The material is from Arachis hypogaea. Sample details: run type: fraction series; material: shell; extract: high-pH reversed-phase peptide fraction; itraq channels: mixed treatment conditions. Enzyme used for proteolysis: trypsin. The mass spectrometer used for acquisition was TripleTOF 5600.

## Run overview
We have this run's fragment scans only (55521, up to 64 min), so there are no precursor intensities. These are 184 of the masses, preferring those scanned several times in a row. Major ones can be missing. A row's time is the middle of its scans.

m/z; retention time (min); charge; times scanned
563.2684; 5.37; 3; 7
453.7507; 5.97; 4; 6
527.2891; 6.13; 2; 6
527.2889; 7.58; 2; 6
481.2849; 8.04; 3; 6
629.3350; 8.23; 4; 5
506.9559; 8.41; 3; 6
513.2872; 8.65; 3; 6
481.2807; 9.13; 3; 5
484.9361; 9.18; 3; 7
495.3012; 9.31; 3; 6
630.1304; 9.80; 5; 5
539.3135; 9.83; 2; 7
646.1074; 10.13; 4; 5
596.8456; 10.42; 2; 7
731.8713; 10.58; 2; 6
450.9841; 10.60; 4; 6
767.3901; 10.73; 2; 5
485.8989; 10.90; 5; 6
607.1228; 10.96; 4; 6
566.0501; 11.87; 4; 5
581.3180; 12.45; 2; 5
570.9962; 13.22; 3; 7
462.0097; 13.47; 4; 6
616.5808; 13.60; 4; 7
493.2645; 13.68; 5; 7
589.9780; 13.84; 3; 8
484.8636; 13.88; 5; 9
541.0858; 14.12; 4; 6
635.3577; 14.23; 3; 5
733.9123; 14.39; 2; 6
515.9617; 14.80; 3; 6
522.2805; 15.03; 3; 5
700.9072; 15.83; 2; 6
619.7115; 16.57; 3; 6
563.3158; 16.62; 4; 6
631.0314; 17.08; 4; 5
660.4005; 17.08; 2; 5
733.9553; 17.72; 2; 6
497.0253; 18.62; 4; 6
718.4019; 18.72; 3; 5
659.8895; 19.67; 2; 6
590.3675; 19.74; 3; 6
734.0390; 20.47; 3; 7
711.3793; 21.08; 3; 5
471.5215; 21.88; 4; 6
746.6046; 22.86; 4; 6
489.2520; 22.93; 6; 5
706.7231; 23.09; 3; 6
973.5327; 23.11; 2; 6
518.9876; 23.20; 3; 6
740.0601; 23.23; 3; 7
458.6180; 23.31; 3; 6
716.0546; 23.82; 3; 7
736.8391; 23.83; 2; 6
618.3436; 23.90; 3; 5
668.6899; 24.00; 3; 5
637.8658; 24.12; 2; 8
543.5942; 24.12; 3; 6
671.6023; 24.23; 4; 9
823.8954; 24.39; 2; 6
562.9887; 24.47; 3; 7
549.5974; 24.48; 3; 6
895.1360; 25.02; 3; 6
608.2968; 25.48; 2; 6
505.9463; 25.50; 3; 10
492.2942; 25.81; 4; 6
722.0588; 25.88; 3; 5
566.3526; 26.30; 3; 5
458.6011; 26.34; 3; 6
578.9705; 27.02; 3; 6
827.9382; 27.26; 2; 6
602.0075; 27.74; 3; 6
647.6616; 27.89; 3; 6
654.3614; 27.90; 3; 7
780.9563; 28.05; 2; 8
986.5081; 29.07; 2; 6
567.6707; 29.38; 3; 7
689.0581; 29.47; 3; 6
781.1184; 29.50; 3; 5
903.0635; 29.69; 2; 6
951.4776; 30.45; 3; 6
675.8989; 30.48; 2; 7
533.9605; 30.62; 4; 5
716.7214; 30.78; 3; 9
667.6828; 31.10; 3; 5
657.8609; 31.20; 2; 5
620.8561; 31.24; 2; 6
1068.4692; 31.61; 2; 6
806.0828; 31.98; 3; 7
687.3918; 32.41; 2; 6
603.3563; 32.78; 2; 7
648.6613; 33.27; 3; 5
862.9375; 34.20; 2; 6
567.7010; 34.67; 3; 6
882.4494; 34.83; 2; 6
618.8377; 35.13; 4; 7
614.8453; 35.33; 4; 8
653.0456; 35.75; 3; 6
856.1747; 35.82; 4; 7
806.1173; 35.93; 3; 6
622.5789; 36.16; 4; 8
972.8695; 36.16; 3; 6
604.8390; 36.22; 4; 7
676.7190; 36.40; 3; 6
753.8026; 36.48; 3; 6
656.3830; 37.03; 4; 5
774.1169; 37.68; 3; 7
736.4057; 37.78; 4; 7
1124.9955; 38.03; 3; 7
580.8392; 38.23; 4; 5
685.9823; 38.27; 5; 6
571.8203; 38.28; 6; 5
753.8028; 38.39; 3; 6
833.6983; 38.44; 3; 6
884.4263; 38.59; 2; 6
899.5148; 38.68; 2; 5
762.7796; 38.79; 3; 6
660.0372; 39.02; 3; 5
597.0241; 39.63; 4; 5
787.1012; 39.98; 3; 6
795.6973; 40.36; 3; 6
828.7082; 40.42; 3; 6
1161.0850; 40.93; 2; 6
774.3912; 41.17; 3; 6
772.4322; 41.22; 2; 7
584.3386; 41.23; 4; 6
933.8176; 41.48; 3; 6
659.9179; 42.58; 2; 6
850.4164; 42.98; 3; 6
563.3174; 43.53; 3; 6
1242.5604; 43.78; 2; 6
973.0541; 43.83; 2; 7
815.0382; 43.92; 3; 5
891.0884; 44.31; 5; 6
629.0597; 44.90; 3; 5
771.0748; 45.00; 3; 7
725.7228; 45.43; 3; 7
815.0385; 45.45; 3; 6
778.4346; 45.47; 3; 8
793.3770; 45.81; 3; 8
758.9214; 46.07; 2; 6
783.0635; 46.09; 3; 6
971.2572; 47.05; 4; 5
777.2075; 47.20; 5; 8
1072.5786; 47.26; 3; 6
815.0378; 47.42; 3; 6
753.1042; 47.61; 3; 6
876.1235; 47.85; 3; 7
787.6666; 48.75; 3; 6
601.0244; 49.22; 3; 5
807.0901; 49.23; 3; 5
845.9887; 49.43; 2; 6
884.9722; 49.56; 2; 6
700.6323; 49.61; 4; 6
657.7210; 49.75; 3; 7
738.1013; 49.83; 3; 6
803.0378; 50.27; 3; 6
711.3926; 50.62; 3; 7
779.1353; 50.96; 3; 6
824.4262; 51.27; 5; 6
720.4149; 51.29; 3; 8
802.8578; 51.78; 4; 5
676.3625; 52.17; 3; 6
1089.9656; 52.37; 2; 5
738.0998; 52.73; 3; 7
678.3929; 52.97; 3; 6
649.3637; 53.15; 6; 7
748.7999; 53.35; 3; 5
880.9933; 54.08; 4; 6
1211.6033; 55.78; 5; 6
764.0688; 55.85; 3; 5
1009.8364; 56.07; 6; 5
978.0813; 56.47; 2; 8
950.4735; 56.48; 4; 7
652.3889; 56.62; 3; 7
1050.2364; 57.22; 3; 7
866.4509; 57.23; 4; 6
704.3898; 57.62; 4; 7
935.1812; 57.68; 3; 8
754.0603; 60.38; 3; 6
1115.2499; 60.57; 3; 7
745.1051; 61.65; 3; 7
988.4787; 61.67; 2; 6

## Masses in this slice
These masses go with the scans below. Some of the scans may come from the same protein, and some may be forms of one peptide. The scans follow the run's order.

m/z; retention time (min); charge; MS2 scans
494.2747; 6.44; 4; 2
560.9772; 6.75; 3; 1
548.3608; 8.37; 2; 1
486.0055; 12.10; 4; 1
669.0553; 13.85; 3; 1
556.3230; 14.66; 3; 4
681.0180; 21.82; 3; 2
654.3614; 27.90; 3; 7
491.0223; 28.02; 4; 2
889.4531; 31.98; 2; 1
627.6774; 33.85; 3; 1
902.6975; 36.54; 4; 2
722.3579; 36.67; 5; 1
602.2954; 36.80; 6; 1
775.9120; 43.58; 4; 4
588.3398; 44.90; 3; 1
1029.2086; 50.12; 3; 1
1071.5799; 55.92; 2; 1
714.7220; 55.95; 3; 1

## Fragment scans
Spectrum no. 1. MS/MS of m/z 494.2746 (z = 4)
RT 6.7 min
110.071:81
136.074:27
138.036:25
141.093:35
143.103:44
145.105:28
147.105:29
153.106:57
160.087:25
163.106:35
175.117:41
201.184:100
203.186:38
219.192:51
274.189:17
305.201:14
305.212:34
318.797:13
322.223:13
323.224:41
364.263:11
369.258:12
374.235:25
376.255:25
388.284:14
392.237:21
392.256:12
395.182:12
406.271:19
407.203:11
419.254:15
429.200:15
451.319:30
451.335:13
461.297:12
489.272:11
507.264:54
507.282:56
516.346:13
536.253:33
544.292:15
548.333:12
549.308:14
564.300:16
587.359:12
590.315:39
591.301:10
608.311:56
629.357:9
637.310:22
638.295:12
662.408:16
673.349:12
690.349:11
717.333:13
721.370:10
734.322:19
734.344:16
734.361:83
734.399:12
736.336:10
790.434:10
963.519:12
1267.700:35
Identified fragments: y1 = 175.117 | intact tag = 305.212 | b1 = 392.237 | y3 = 407.203 | b2 = 507.264 | y4 = 536.253 | b3-18 = 590.315 | b3 = 608.311 | y5 = 637.310 | y6-17 = 717.333 | y6 = 734.344 | y10^2 = 734.399 | b5-18 = 790.434 | y8 = 1267.700
Possible identities:
* [+304.2054]-SDTVTK[+304.2054]PTETMR (confidence 0.99)
From: low-specificity L-threonine aldolase (Ahy_B06g081300, A0A444YKN1)

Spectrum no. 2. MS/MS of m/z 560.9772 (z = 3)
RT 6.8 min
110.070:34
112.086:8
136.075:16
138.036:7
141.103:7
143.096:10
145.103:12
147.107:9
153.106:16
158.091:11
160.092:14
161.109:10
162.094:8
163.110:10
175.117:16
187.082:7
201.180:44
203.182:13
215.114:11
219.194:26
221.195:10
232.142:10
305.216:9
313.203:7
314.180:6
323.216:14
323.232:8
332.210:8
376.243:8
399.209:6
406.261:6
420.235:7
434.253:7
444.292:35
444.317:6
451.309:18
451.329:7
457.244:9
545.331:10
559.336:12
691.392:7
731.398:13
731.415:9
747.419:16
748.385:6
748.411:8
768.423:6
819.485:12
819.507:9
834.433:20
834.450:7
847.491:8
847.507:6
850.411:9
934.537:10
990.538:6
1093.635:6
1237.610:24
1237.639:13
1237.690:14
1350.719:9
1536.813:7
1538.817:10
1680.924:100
Identified fragments: R-17 immonium = 112.086 | y1-17 = 158.091 | y1 = 175.117 | y2-17 = 215.114 | y2 = 232.142 | intact tag = 305.216 | y3-17 = 314.180 | y4 = 444.292 | b2-17 = 545.331 | b3 = 691.392 | b4-17 = 731.398 | b4 = 748.411 | y8 = 834.433 | b5 = 847.491 | b6 = 934.537 | y10 = 990.538 | b9 = 1237.639 | b10 = 1350.719 | prec = 1680.924
Possible identities:
* [+304.2054]-RTEGVSSTDIVGR (confidence 0.99)
From: Ethanolamine-phosphate cytidylyltransferase (PECT, A0A0R4VP56)

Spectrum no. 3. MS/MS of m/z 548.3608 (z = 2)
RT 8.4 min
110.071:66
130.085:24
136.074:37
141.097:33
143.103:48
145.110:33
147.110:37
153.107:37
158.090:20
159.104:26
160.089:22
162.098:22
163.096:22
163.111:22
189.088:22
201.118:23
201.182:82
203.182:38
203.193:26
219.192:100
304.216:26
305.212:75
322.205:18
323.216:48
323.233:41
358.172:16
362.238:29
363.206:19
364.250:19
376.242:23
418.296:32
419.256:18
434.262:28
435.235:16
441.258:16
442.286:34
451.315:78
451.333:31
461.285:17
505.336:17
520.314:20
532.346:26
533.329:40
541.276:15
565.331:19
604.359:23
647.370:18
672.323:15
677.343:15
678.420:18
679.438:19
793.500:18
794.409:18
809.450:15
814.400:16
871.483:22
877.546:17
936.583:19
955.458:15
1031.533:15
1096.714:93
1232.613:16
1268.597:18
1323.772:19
Identified fragments: y1-17 = 158.090 | intact tag = 305.212 | b1 = 418.296 | y6 = 678.420
Possible identities:
* [+304.2054]-LVLPPPR (confidence 0.60)
From: Lipoxygenase (Ahy_B03g068257, A0A445A989), if the peptide is right

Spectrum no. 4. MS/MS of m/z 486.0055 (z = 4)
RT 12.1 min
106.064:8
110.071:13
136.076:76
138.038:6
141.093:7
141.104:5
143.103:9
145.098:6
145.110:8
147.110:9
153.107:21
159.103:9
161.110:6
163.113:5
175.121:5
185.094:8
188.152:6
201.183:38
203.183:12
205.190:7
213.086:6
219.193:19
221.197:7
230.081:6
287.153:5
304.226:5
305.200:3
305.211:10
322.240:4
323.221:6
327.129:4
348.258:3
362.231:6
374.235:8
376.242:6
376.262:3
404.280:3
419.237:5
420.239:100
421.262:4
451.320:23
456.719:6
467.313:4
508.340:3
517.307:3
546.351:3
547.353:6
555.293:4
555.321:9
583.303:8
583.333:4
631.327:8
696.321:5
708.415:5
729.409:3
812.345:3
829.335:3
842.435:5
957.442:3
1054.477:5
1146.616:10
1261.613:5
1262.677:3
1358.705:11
Identified fragments: Y immonium = 136.076 | intact tag = 305.211 | internal PDN = 327.129 | b1 = 420.239 | y1 = 451.320 | b2 = 583.303 | y7^2 = 631.327 | y3 = 729.409 | y6 = 1146.616 | y8 = 1358.705
Possible identities:
* [+304.2054]-DYPDNFRYDK[+304.2054] (confidence 0.99)
From: Ferredoxin--NADP reductase, chloroplastic (Ahy_B04g069861, A0A444ZDS3)

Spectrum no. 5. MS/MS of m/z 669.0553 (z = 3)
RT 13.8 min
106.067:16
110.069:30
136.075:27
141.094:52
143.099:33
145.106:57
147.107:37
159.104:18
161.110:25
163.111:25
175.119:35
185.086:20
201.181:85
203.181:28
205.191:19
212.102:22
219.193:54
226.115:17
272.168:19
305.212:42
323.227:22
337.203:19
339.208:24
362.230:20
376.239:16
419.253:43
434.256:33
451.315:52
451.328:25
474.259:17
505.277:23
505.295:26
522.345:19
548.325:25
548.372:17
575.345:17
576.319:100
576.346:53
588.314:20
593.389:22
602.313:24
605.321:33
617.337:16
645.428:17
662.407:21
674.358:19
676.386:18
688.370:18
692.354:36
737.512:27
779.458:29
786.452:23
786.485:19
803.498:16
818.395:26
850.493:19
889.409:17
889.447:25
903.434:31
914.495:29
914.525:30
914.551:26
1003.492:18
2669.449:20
Identified fragments: intact tag = 305.212 | b1 = 434.256 | y1 = 451.315 | b2 = 505.295 | a3 = 548.325 | b3 = 576.319 | y3 = 593.389 | y5 = 779.458 | b5 = 786.452 | y6 = 850.493 | b6 = 914.525
Possible identities:
* [+304.2054]-EAAPLQIQAGEAAK[+304.2054] (confidence 0.99)
From: UTP--glucose-1-phosphate uridylyltransferase (Ahy_A09g042924, A0A445BH44)

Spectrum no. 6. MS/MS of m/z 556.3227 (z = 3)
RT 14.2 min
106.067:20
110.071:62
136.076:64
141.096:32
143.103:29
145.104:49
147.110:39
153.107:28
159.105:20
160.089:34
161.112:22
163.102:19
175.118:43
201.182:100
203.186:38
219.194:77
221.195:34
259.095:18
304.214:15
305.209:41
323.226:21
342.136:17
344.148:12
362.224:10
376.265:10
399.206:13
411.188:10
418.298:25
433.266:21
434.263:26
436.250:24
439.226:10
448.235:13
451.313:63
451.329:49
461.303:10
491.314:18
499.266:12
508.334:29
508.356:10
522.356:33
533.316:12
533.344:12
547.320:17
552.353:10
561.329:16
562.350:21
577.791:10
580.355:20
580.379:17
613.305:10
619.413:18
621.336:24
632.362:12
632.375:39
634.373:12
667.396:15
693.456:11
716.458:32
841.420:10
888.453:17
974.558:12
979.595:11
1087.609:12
Identified fragments: intact tag = 305.209 | b1 = 433.266 | y1 = 451.313 | a2 = 533.344 | b2 = 561.329 | y2-18 = 562.350 | y2 = 580.355 | b3 = 632.362 | y3 = 693.456 | b7 = 1087.609
Possible identities:
* [+304.2054]-QQALDNLEK[+304.2054] (confidence 0.90)
From: Ribonuclease (Ahy_B03g063846, A0A444ZY78)

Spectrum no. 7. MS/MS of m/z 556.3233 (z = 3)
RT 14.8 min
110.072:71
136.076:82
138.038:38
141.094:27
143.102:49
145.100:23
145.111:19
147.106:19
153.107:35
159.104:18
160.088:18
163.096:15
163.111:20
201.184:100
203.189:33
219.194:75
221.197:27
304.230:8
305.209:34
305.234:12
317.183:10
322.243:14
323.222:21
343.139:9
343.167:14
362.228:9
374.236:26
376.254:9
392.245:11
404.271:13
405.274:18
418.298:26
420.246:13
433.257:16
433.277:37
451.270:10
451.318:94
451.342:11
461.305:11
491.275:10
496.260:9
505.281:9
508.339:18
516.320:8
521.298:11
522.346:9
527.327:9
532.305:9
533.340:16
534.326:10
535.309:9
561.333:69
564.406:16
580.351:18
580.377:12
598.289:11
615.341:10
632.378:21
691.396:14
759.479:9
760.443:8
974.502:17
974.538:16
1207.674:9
The same precursor as scan 6. Shared peaks include that scan's b2, y1 and y2.
Identified fragments: internal LDN = 343.167 | a1 = 405.274 | b1 = 433.277 | y1 = 451.318 | a2 = 533.340 | b2 = 561.333 | y2 = 580.351 | b3-17 = 615.341 | b3 = 632.378 | b6 = 974.538
Possible identities:
* [+304.2054]-QQALDNLEK[+304.2054] (confidence 0.99)
From: Ribonuclease (Ahy_B03g063846, A0A444ZY78)

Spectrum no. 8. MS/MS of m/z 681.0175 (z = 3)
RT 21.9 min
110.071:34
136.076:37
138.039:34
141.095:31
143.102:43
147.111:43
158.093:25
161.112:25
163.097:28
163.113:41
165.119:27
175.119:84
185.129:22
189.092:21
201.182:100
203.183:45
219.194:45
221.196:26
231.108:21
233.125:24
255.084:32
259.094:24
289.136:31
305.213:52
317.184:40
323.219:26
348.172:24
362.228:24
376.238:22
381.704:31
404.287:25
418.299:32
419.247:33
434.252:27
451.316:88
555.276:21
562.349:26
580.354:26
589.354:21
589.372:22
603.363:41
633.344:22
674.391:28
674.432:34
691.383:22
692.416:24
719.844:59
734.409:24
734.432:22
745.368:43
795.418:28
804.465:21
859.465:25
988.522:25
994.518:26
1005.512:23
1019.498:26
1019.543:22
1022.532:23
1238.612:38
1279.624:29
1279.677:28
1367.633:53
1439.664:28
Identified fragments: Y immonium = 136.076 | y1-17 = 158.093 | y1 = 175.119 | y2-17 = 289.136 | intact tag = 305.213 | b3^2 = 317.184 | b1 = 362.228 | b4^2 = 381.704 | y3 = 419.247 | b7^2 = 555.276 | y5 = 603.363 | y6 = 674.391 | b10^2 = 719.844 | b4-17 = 745.368 | b5 = 859.465 | a6 = 994.518 | b6-17 = 1005.512 | b6 = 1022.532 | b8 = 1238.612 | y11 = 1279.624 | b9 = 1367.633
Possible identities:
* [+304.2054]-GRDEPYSEEAIALMR (confidence 0.99)
From: Ribonuclease (Ahy_B03g063846, A0A444ZY78)

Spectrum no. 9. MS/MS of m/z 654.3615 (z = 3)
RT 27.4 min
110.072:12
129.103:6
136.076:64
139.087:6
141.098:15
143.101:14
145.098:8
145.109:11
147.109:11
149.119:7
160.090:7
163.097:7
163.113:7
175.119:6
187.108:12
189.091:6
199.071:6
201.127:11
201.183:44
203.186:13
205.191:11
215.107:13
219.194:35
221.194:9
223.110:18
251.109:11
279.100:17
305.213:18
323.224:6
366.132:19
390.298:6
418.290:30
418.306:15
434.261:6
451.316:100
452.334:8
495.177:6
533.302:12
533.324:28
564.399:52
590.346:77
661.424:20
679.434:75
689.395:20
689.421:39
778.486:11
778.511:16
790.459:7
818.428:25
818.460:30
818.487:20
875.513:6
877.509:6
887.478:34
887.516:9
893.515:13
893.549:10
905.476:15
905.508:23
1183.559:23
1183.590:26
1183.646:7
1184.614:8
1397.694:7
Identified fragments: Y immonium = 136.076 | internal YD = 279.100 | intact tag = 305.213 | internal SYD = 366.132 | a1 = 390.298 | b1 = 418.290 | y1 = 451.316 | b2 = 533.324 | y2 = 564.399 | b3 = 590.346 | y3-18 = 661.424 | y3 = 679.434 | b4 = 689.421 | y4 = 778.486 | a5 = 790.459 | b5 = 818.460 | y5-18 = 875.513 | b6-18 = 887.478 | y5 = 893.515 | b6 = 905.476 | b8 = 1183.590 | b10 = 1397.694
Possible identities:
* [+304.2054]-LDGVESYDVDLK[+304.2054] (confidence 0.99)
From: Copper transport protein (Ahy_A09g042585, A0A444XRZ2)

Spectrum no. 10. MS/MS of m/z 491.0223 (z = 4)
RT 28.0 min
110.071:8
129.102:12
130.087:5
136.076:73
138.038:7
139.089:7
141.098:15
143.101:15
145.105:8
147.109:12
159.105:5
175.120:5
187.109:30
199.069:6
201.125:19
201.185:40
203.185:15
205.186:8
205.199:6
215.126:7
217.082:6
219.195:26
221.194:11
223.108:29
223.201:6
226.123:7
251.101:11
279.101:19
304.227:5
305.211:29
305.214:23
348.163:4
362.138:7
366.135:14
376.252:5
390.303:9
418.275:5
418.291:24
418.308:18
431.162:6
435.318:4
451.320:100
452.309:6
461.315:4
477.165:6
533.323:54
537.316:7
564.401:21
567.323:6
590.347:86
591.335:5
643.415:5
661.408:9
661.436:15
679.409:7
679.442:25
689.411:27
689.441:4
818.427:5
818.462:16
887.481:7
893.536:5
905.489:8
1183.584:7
The same neutral mass as scan 9, in a different charge state. The peaks in common include scan 9's b4, b5, b6, b8, y1, y2, y3 and y5.
Identified fragments: Y immonium = 136.076 | internal ES = 217.082 | internal SY-28 = 223.108 | internal SY = 251.101 | internal YD = 279.101 | intact tag = 305.214 | a1 = 390.303 | b1 = 418.291 | y1 = 451.320 | b2 = 533.323 | y2 = 564.401 | b3 = 590.347 | y3-18 = 661.408 | y3 = 679.442 | b4 = 689.411 | b5 = 818.462 | b6-18 = 887.481 | y5 = 893.536 | b6 = 905.489 | b8 = 1183.584
Possible identities:
* [+304.2054]-LDGVESYDVDLK[+304.2054] (confidence 0.99)
From: Copper transport protein (Ahy_A09g042585, A0A444XRZ2)

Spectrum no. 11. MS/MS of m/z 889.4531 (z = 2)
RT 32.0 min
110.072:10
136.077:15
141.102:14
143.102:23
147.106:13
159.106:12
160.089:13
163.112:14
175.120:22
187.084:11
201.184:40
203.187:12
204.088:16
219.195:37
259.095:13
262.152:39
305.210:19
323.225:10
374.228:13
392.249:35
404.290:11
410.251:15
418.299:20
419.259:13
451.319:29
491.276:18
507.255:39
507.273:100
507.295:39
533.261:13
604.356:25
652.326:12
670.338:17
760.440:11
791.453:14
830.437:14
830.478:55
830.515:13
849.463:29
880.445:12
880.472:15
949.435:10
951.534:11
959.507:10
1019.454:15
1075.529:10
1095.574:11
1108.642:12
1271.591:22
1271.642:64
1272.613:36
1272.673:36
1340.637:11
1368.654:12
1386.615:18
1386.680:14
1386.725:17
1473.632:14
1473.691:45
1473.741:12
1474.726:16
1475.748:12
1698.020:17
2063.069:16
Identified fragments: Y immonium = 136.077 | y1 = 175.120 | y2 = 262.152 | b1 = 392.249 | b2 = 507.273 | y5 = 533.261 | b3-18 = 652.326 | b3 = 670.338 | y8 = 830.478 | prec-18^2 = 880.445 | b6 = 1019.454 | y11 = 1271.642 | y12-18 = 1368.654 | y12 = 1386.680
Possible identities:
* [+304.2054]-SN[+0.9840]YYDALLAAESR (confidence 0.99)
From: Ribonuclease (Ahy_B03g063846, A0A444ZY78)

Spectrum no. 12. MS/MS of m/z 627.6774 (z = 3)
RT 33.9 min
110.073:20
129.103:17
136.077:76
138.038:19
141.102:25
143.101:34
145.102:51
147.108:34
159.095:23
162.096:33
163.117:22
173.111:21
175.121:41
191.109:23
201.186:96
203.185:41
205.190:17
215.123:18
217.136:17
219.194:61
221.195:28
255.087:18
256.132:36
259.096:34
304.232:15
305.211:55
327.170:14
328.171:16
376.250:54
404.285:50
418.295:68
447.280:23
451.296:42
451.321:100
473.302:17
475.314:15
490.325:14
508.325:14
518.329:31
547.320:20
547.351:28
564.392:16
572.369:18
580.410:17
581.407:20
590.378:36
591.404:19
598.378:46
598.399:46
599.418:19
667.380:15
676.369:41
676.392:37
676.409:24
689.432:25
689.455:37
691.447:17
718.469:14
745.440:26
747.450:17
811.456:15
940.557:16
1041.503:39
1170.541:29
Identified fragments: Y immonium = 136.077 | intact tag = 305.211 | b1 = 418.295 | y1 = 451.321 | y2 = 598.378 | b3 = 676.392 | b6 = 1041.503 | b7 = 1170.541
Possible identities:
* [+304.2054]-IEEYSDEIFK[+304.2054] (confidence 0.99)
From: Ferredoxin--NADP reductase, chloroplastic (Ahy_B04g069861, A0A444ZDS3)

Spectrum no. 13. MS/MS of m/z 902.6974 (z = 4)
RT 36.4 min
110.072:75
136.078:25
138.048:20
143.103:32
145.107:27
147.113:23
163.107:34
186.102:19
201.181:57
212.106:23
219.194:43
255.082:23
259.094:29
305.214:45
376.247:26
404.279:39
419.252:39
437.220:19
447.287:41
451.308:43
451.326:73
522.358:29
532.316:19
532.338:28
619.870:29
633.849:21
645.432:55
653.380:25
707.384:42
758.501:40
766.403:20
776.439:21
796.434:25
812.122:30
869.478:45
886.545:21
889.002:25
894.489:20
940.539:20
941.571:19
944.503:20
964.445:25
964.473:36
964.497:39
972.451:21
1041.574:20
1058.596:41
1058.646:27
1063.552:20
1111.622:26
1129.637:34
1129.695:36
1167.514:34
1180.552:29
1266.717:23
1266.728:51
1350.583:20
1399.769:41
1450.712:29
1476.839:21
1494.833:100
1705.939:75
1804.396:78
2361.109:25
Identified fragments: H immonium = 110.072 | intact tag = 305.214 | b1 = 376.247 | b2 = 447.287 | y1 = 451.326 | y2 = 522.358 | b4 = 707.384 | y5 = 869.478 | b7 = 964.473 | b16^2 = 972.451 | b8 = 1063.552 | b20^2 = 1180.552 | prec^2 = 1804.396
Possible identities:
* [+304.2054]-AAMEGAEVGDDVLEHDPTAFHLESEMAK[+304.2054] (confidence 0.90)
From: low-specificity L-threonine aldolase (Ahy_B06g081300, A0A444YKN1)

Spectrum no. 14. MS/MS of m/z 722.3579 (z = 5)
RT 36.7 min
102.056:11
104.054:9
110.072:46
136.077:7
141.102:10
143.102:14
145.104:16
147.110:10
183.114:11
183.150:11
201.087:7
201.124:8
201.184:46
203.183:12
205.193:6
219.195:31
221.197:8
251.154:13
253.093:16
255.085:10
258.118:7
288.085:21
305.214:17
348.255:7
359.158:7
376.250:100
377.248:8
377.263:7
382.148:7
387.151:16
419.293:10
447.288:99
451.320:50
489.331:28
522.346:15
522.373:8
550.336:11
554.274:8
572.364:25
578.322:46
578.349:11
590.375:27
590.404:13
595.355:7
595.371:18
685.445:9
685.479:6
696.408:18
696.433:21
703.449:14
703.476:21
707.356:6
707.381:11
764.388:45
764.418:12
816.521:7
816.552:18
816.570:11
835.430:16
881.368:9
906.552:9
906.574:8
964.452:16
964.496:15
Same neutral mass as scan 13, in a different charge state and at about the same time. Recurring here: that scan's b1, b2, b4, b7, y1 and y2.
Identified fragments: E immonium = 102.056 | M immonium = 104.054 | H immonium = 110.072 | internal AE = 201.087 | internal HD = 253.093 | internal GDD = 288.085 | intact tag = 305.214 | a1 = 348.255 | b1 = 376.250 | internal EGAE = 387.151 | a2 = 419.293 | b2 = 447.288 | y1 = 451.320 | y2 = 522.346 | a3 = 550.336 | internal PTAFH = 554.274 | b3 = 578.322 | b4 = 707.381 | b5 = 764.388 | y4-18 = 764.418 | b6 = 835.430 | b7 = 964.452
Possible identities:
* [+304.2054]-AAMEGAEVGDDVLEHDPTAFHLESEMAK[+304.2054] (confidence 0.90)
From: low-specificity L-threonine aldolase (Ahy_B06g081300, A0A444YKN1)

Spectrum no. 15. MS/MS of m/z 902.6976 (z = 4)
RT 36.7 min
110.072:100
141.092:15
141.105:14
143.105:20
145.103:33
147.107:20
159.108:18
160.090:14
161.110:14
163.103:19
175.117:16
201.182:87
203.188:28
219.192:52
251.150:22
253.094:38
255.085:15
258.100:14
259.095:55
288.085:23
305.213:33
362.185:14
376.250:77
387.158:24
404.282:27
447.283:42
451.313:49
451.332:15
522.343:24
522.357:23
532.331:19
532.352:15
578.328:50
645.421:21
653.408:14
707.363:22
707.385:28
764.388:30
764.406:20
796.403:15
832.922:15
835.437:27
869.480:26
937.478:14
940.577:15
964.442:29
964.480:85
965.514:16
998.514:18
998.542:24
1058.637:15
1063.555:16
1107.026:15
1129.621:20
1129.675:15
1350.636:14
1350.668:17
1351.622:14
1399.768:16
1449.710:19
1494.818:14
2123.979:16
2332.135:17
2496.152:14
Same precursor as scan 13 and at about the same time. Shared peaks include scan 13's b1, b2, b7, b8, y2 and y5.
Identified fragments: H immonium = 110.072 | internal GDD = 288.085 | intact tag = 305.213 | b1 = 376.250 | b2 = 447.283 | y1 = 451.313 | y2 = 522.357 | b3 = 578.328 | y3 = 653.408 | b4 = 707.363 | b5 = 764.388 | y12^2 = 832.922 | b6 = 835.437 | y5 = 869.480 | b7 = 964.480 | y6 = 998.514 | b8 = 1063.555 | b19^2 = 1107.026 | b11 = 1350.636 | b12 = 1449.710 | b18-18 = 2123.979
Possible identities:
* [+304.2054]-AAMEGAEVGDDVLEHDPTAFHLESEMAK[+304.2054] (confidence 0.99)
From: low-specificity L-threonine aldolase (Ahy_B06g081300, A0A444YKN1)

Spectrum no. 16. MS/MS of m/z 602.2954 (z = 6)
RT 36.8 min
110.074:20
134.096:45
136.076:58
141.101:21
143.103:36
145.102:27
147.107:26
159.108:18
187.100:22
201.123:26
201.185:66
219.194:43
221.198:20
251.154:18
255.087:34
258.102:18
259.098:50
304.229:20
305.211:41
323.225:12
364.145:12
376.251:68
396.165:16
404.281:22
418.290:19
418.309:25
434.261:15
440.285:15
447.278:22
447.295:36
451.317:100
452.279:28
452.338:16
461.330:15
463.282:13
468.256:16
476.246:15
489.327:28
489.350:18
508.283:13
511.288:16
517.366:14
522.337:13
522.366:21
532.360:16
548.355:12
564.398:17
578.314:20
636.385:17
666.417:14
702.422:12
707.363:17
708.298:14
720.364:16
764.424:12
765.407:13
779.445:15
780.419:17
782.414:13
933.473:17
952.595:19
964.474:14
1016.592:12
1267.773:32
Identified fragments: intact tag = 305.211 | b1 = 376.251 | b2 = 447.295 | y1 = 451.317 | b4 = 707.363 | y16^3 = 720.364 | y4-18 = 764.424 | y4-17 = 765.407 | b7 = 964.474
Possible identities:
* [+304.2054]-AAMEGAEVGDDVLEHDPTAFHLESEMAK[+304.2054] via the M+1 peak (confidence 0.45)
From: low-specificity L-threonine aldolase (Ahy_B06g081300, A0A444YKN1), if the peptide is right

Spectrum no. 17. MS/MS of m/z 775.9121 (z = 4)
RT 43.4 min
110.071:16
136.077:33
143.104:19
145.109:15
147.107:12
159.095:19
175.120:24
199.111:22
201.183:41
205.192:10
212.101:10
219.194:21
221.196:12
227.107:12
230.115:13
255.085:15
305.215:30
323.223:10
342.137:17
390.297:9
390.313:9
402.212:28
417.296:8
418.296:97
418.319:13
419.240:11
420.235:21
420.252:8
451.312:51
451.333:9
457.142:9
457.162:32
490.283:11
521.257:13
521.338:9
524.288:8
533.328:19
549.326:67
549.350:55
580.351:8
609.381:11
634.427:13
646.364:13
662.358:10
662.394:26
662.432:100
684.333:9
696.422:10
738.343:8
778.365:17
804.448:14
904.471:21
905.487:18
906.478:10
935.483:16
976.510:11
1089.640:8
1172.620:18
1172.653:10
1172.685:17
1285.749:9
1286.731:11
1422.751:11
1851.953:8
Identified fragments: H immonium = 110.071 | y1 = 175.120 | internal ATG-18 = 212.101 | internal ATG = 230.115 | intact tag = 305.215 | a1 = 390.297 | y3-17 = 402.212 | b1 = 418.296 | y3 = 419.240 | y4 = 490.283 | a2 = 521.338 | b2 = 549.326 | a3 = 634.427 | y6 = 646.364 | b3 = 662.432 | y8 = 804.448 | y9 = 905.487 | y18^2 = 935.483 | y10 = 976.510 | y18-18 = 1851.953
Possible identities:
* [+304.2054]-IMLLPEDDPNATHIM[+15.9949]IATGTGVAPFR (confidence 0.90)
From: Ferredoxin--NADP reductase, chloroplastic (Ahy_B04g069861, A0A444ZDS3)

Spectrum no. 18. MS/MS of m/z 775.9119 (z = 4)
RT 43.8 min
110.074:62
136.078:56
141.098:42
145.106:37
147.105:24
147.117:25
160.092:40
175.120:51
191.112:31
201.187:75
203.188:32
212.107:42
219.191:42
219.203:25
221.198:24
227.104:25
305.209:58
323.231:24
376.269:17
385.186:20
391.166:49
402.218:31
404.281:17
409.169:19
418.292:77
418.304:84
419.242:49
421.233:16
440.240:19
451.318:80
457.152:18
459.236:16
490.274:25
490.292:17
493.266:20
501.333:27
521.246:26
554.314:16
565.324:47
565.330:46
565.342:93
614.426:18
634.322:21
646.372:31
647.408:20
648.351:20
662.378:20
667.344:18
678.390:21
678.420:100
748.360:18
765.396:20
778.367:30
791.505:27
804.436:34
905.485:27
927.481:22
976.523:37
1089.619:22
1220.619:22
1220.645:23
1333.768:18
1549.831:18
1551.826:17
Same precursor as scan 17 and at about the same time. A modification may sit on another residue here, which would move the fragments between the two sites. The peaks in common include that scan's b1, y1, y3, y4, y6, y8, y9 and y10.
Identified fragments: H immonium = 110.074 | y1 = 175.120 | y3-17 = 402.218 | b1 = 418.292 | y3 = 419.242 | y4 = 490.274 | b2-64 = 501.333 | internal PNATH = 521.246 | b2 = 565.330 | y6 = 646.372 | b3 = 678.420 | b4 = 791.505 | y8 = 804.436 | y9 = 905.485 | y18^2 = 927.481 | y10 = 976.523 | y11 = 1089.619 | y12 = 1220.645
Possible identities:
* [+304.2054]-IM[+15.9949]LLPEDDPNATHIMIATGTGVAPFR (confidence 0.99)
From: Ferredoxin--NADP reductase, chloroplastic (Ahy_B04g069861, A0A444ZDS3)

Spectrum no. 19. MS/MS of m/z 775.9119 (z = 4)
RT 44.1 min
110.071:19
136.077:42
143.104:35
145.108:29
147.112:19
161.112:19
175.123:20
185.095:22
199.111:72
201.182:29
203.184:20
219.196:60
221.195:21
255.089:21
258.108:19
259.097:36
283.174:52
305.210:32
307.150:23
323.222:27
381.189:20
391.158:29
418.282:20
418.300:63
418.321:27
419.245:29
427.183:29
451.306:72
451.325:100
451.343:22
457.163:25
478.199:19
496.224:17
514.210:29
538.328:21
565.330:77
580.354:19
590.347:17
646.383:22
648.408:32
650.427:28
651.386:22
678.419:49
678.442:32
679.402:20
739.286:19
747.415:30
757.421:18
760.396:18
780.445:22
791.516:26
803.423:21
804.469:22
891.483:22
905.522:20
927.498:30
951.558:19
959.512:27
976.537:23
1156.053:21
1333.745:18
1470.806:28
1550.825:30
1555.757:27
Same precursor as scan 18 and at about the same time. Shared peaks include that scan's b2, b3, b4, y1, y3, y6, y10 and y18^2.
Identified fragments: H immonium = 110.071 | y1 = 175.123 | b1 = 418.300 | y3 = 419.245 | internal PEDD = 457.163 | b2 = 565.330 | y6 = 646.383 | a3 = 650.427 | b3 = 678.419 | y7 = 747.415 | b4 = 791.516 | y18^2 = 927.498 | y10-17 = 959.512 | y10 = 976.537 | y13 = 1333.745 | y14 = 1470.806 | prec^2 = 1550.825
Possible identities:
* [+304.2054]-IM[+15.9949]LLPEDDPNATHIMIATGTGVAPFR (confidence 0.90)
From: Ferredoxin--NADP reductase, chloroplastic (Ahy_B04g069861, A0A444ZDS3)

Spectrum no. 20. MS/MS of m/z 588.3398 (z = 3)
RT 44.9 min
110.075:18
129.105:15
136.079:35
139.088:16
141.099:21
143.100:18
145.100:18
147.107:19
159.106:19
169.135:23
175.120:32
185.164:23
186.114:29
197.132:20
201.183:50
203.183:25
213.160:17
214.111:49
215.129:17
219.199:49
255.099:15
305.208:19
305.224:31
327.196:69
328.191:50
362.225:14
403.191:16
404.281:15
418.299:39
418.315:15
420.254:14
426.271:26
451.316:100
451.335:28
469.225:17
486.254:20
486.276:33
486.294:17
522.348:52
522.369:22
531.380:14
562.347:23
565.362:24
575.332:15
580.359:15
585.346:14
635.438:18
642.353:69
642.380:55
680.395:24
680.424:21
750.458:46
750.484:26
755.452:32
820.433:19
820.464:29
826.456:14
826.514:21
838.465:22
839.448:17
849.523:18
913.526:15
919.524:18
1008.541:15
Identified fragments: y1 = 175.120 | b1 = 418.299 | y4 = 486.276 | b2 = 565.362 | y5 = 585.346 | y6 = 642.353 | b3 = 680.395 | y7 = 755.452 | b5-18 = 820.464 | b5 = 838.465 | b6-18 = 919.524
Possible identities:
* [+304.2054]-IFN[+0.9840]ASVALGVPVDR (confidence 0.98)
From: low-specificity L-threonine aldolase (Ahy_B06g081300, A0A444YKN1)

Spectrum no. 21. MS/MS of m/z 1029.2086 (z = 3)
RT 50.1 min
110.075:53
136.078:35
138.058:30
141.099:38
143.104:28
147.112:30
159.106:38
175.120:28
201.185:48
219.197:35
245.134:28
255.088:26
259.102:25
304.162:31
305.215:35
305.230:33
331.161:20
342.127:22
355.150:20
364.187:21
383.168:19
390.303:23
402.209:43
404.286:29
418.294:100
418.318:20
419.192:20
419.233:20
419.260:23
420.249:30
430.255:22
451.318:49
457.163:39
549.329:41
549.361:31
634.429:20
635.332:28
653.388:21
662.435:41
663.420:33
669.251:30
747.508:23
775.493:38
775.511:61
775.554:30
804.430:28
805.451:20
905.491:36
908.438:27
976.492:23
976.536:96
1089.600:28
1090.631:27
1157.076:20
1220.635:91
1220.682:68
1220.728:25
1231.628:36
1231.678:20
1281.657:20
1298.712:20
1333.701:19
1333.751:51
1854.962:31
Compared with scan 18, this peptide measures about 15.01 Da lighter. Recurring here: that scan's b1, y1, y3, y8, y9, y10, y11 and y12.
Identified fragments: y1 = 175.120 | intact tag = 305.215 | internal ATGT = 331.161 | a1 = 390.303 | y3-17 = 402.209 | b1 = 418.294 | y3 = 419.233 | b2 = 549.329 | a3 = 634.429 | b4 = 775.511 | y8 = 804.430 | y9 = 905.491 | y19-18^2 = 976.492 | y10 = 976.536 | y11 = 1089.600 | y12 = 1220.635 | b8 = 1231.678 | y13 = 1333.751 | y18 = 1854.962
Possible identities:
* [+304.2054]-IMLLPEDDPN[+0.9840]ATHIMIATGTGVAPFR (confidence 0.65)
* [+304.2054]-IMLLPEDDPNATHIMIATGTGVAPFR via the M+1 peak (confidence 0.15)
A deamidated peptide is hard to tell from a heavier isotope of the unmodified one.
From: Ferredoxin--NADP reductase, chloroplastic (Ahy_B04g069861, A0A444ZDS3), if the peptide is right

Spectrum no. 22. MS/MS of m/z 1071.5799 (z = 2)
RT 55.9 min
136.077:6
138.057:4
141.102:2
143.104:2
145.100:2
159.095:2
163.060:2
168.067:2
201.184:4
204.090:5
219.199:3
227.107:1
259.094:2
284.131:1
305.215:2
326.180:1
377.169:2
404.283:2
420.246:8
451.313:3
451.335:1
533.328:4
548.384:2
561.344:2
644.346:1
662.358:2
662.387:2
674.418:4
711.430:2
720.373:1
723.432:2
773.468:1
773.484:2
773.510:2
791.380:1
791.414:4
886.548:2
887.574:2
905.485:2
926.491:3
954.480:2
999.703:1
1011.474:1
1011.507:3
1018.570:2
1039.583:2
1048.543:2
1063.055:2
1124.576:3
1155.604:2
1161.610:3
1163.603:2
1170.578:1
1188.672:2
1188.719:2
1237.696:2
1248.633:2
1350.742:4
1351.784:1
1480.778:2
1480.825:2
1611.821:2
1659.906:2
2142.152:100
Identified fragments: Y immonium = 136.077 | intact tag = 305.215 | b1 = 420.246 | b2 = 533.328 | b3-18 = 644.346 | b3 = 662.358 | b4 = 791.414 | y8 = 905.485 | b5 = 954.480 | b6 = 1011.507 | y9 = 1018.570 | prec-17^2 = 1063.055 | b7 = 1124.576 | y11 = 1188.672 | b9 = 1350.742 | y13 = 1480.778 | prec = 2142.152
Possible identities:
* [+304.2054]-DLEEYGILLMQTGLSR (confidence 0.99)
From: low-specificity L-threonine aldolase (Ahy_B06g081300, A0A444YKN1)

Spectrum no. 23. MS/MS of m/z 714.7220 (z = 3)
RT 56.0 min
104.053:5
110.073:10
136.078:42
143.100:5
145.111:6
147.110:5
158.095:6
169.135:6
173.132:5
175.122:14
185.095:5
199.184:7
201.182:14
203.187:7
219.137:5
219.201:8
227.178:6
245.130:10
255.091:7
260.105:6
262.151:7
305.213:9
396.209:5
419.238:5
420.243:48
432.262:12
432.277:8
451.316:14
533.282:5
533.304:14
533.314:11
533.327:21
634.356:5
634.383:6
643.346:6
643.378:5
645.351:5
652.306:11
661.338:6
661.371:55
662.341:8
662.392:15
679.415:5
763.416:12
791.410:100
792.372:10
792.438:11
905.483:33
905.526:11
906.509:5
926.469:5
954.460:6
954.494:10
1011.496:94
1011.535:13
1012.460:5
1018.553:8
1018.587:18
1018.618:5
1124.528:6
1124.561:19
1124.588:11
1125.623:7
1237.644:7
The same neutral mass as scan 22, in a different charge state and at about the same time. Recurring here: scan 22's b1, b2, b4, b5, b6, b7, y8 and y9.
Identified fragments: M immonium = 104.053 | Y immonium = 136.078 | y1-17 = 158.095 | y1 = 175.122 | internal IL = 227.178 | internal LM = 245.130 | y2 = 262.151 | intact tag = 305.213 | b1 = 420.243 | y4 = 432.262 | y5 = 533.304 | b2 = 533.327 | a3 = 634.383 | y6-18 = 643.346 | y6 = 661.371 | a4 = 763.416 | b4 = 791.410 | y8 = 905.483 | b5 = 954.460 | b6 = 1011.496 | y9 = 1018.587 | b7 = 1124.588 | b8 = 1237.644
Possible identities:
* [+304.2054]-DLEEYGILLMQTGLSR (confidence 0.99)
From: low-specificity L-threonine aldolase (Ahy_B06g081300, A0A444YKN1)

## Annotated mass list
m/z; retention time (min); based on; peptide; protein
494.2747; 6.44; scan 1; [+304.2054]-SDTVTK[+304.2054]PTETMR; low-specificity L-threonine aldolase (A0A444YKN1)
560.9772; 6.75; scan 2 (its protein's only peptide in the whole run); [+304.2054]-RTEGVSSTDIVGR; PECT (rests on one peptide)
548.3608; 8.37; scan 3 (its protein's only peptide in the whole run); [+304.2054]-LVLPPPR (uncertain); Lipoxygenase (A0A445A989), if the peptide is right (rests on one peptide)
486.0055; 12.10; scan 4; [+304.2054]-DYPDNFRYDK[+304.2054]; Ferredoxin--NADP reductase, chloroplastic (A0A444ZDS3)
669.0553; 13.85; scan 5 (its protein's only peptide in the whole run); [+304.2054]-EAAPLQIQAGEAAK[+304.2054]; UTP--glucose-1-phosphate uridylyltransferase (A0A445BH44) (rests on one peptide)
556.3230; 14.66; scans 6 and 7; [+304.2054]-QQALDNLEK[+304.2054]; Ribonuclease (A0A444ZY78)
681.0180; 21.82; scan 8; [+304.2054]-GRDEPYSEEAIALMR; Ribonuclease (A0A444ZY78)
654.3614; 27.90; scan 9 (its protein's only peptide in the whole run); [+304.2054]-LDGVESYDVDLK[+304.2054]; Copper transport protein (A0A444XRZ2) (rests on one peptide)
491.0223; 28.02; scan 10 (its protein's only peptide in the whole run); [+304.2054]-LDGVESYDVDLK[+304.2054]; Copper transport protein (A0A444XRZ2) (rests on one peptide)
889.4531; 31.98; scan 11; [+304.2054]-SN[+0.9840]YYDALLAAESR; Ribonuclease (A0A444ZY78)
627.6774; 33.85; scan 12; [+304.2054]-IEEYSDEIFK[+304.2054]; Ferredoxin--NADP reductase, chloroplastic (A0A444ZDS3)
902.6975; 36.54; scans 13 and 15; [+304.2054]-AAMEGAEVGDDVLEHDPTAFHLESEMAK[+304.2054]; low-specificity L-threonine aldolase (A0A444YKN1)
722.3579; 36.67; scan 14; [+304.2054]-AAMEGAEVGDDVLEHDPTAFHLESEMAK[+304.2054]; low-specificity L-threonine aldolase (A0A444YKN1)
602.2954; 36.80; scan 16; [+304.2054]-AAMEGAEVGDDVLEHDPTAFHLESEMAK[+304.2054] via the M+1 peak (only a guess); low-specificity L-threonine aldolase (A0A444YKN1), if the peptide is right
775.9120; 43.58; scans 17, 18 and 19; [+304.2054]-IM[+15.9949]LLPEDDPNATHIMIATGTGVAPFR; Ferredoxin--NADP reductase, chloroplastic (A0A444ZDS3)
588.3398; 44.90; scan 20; [+304.2054]-IFN[+0.9840]ASVALGVPVDR; low-specificity L-threonine aldolase (A0A444YKN1)
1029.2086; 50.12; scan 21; [+304.2054]-IMLLPEDDPN[+0.9840]ATHIMIATGTGVAPFR (uncertain); Ferredoxin--NADP reductase, chloroplastic (A0A444ZDS3), if the peptide is right
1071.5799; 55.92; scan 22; [+304.2054]-DLEEYGILLMQTGLSR; low-specificity L-threonine aldolase (A0A444YKN1)
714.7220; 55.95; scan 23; [+304.2054]-DLEEYGILLMQTGLSR; low-specificity L-threonine aldolase (A0A444YKN1)

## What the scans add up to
- Scans 1, 13, 14, 15, 20, 22 and 23: 4 peptides of low-specificity L-threonine aldolase (Ahy_B06g081300, A0A444YKN1). These scans cover residues 10-49, 180-193 and 309-324 of its 358 residues. Scan 16 may belong here too.
- Scans 4, 12, 17, 18 and 19: 3 peptides of Ferredoxin--NADP reductase, chloroplastic (Ahy_B04g069861, A0A444ZDS3). These scans cover residues 217-242, 286-295 and 315-324 of its 377 residues. Scan 21 may belong here too.
- Scans 6, 7, 8 and 11: 3 peptides of Ribonuclease (Ahy_B03g063846, A0A444ZY78). These scans cover residues 528-540, 618-632 and 939-947 of its 983 residues.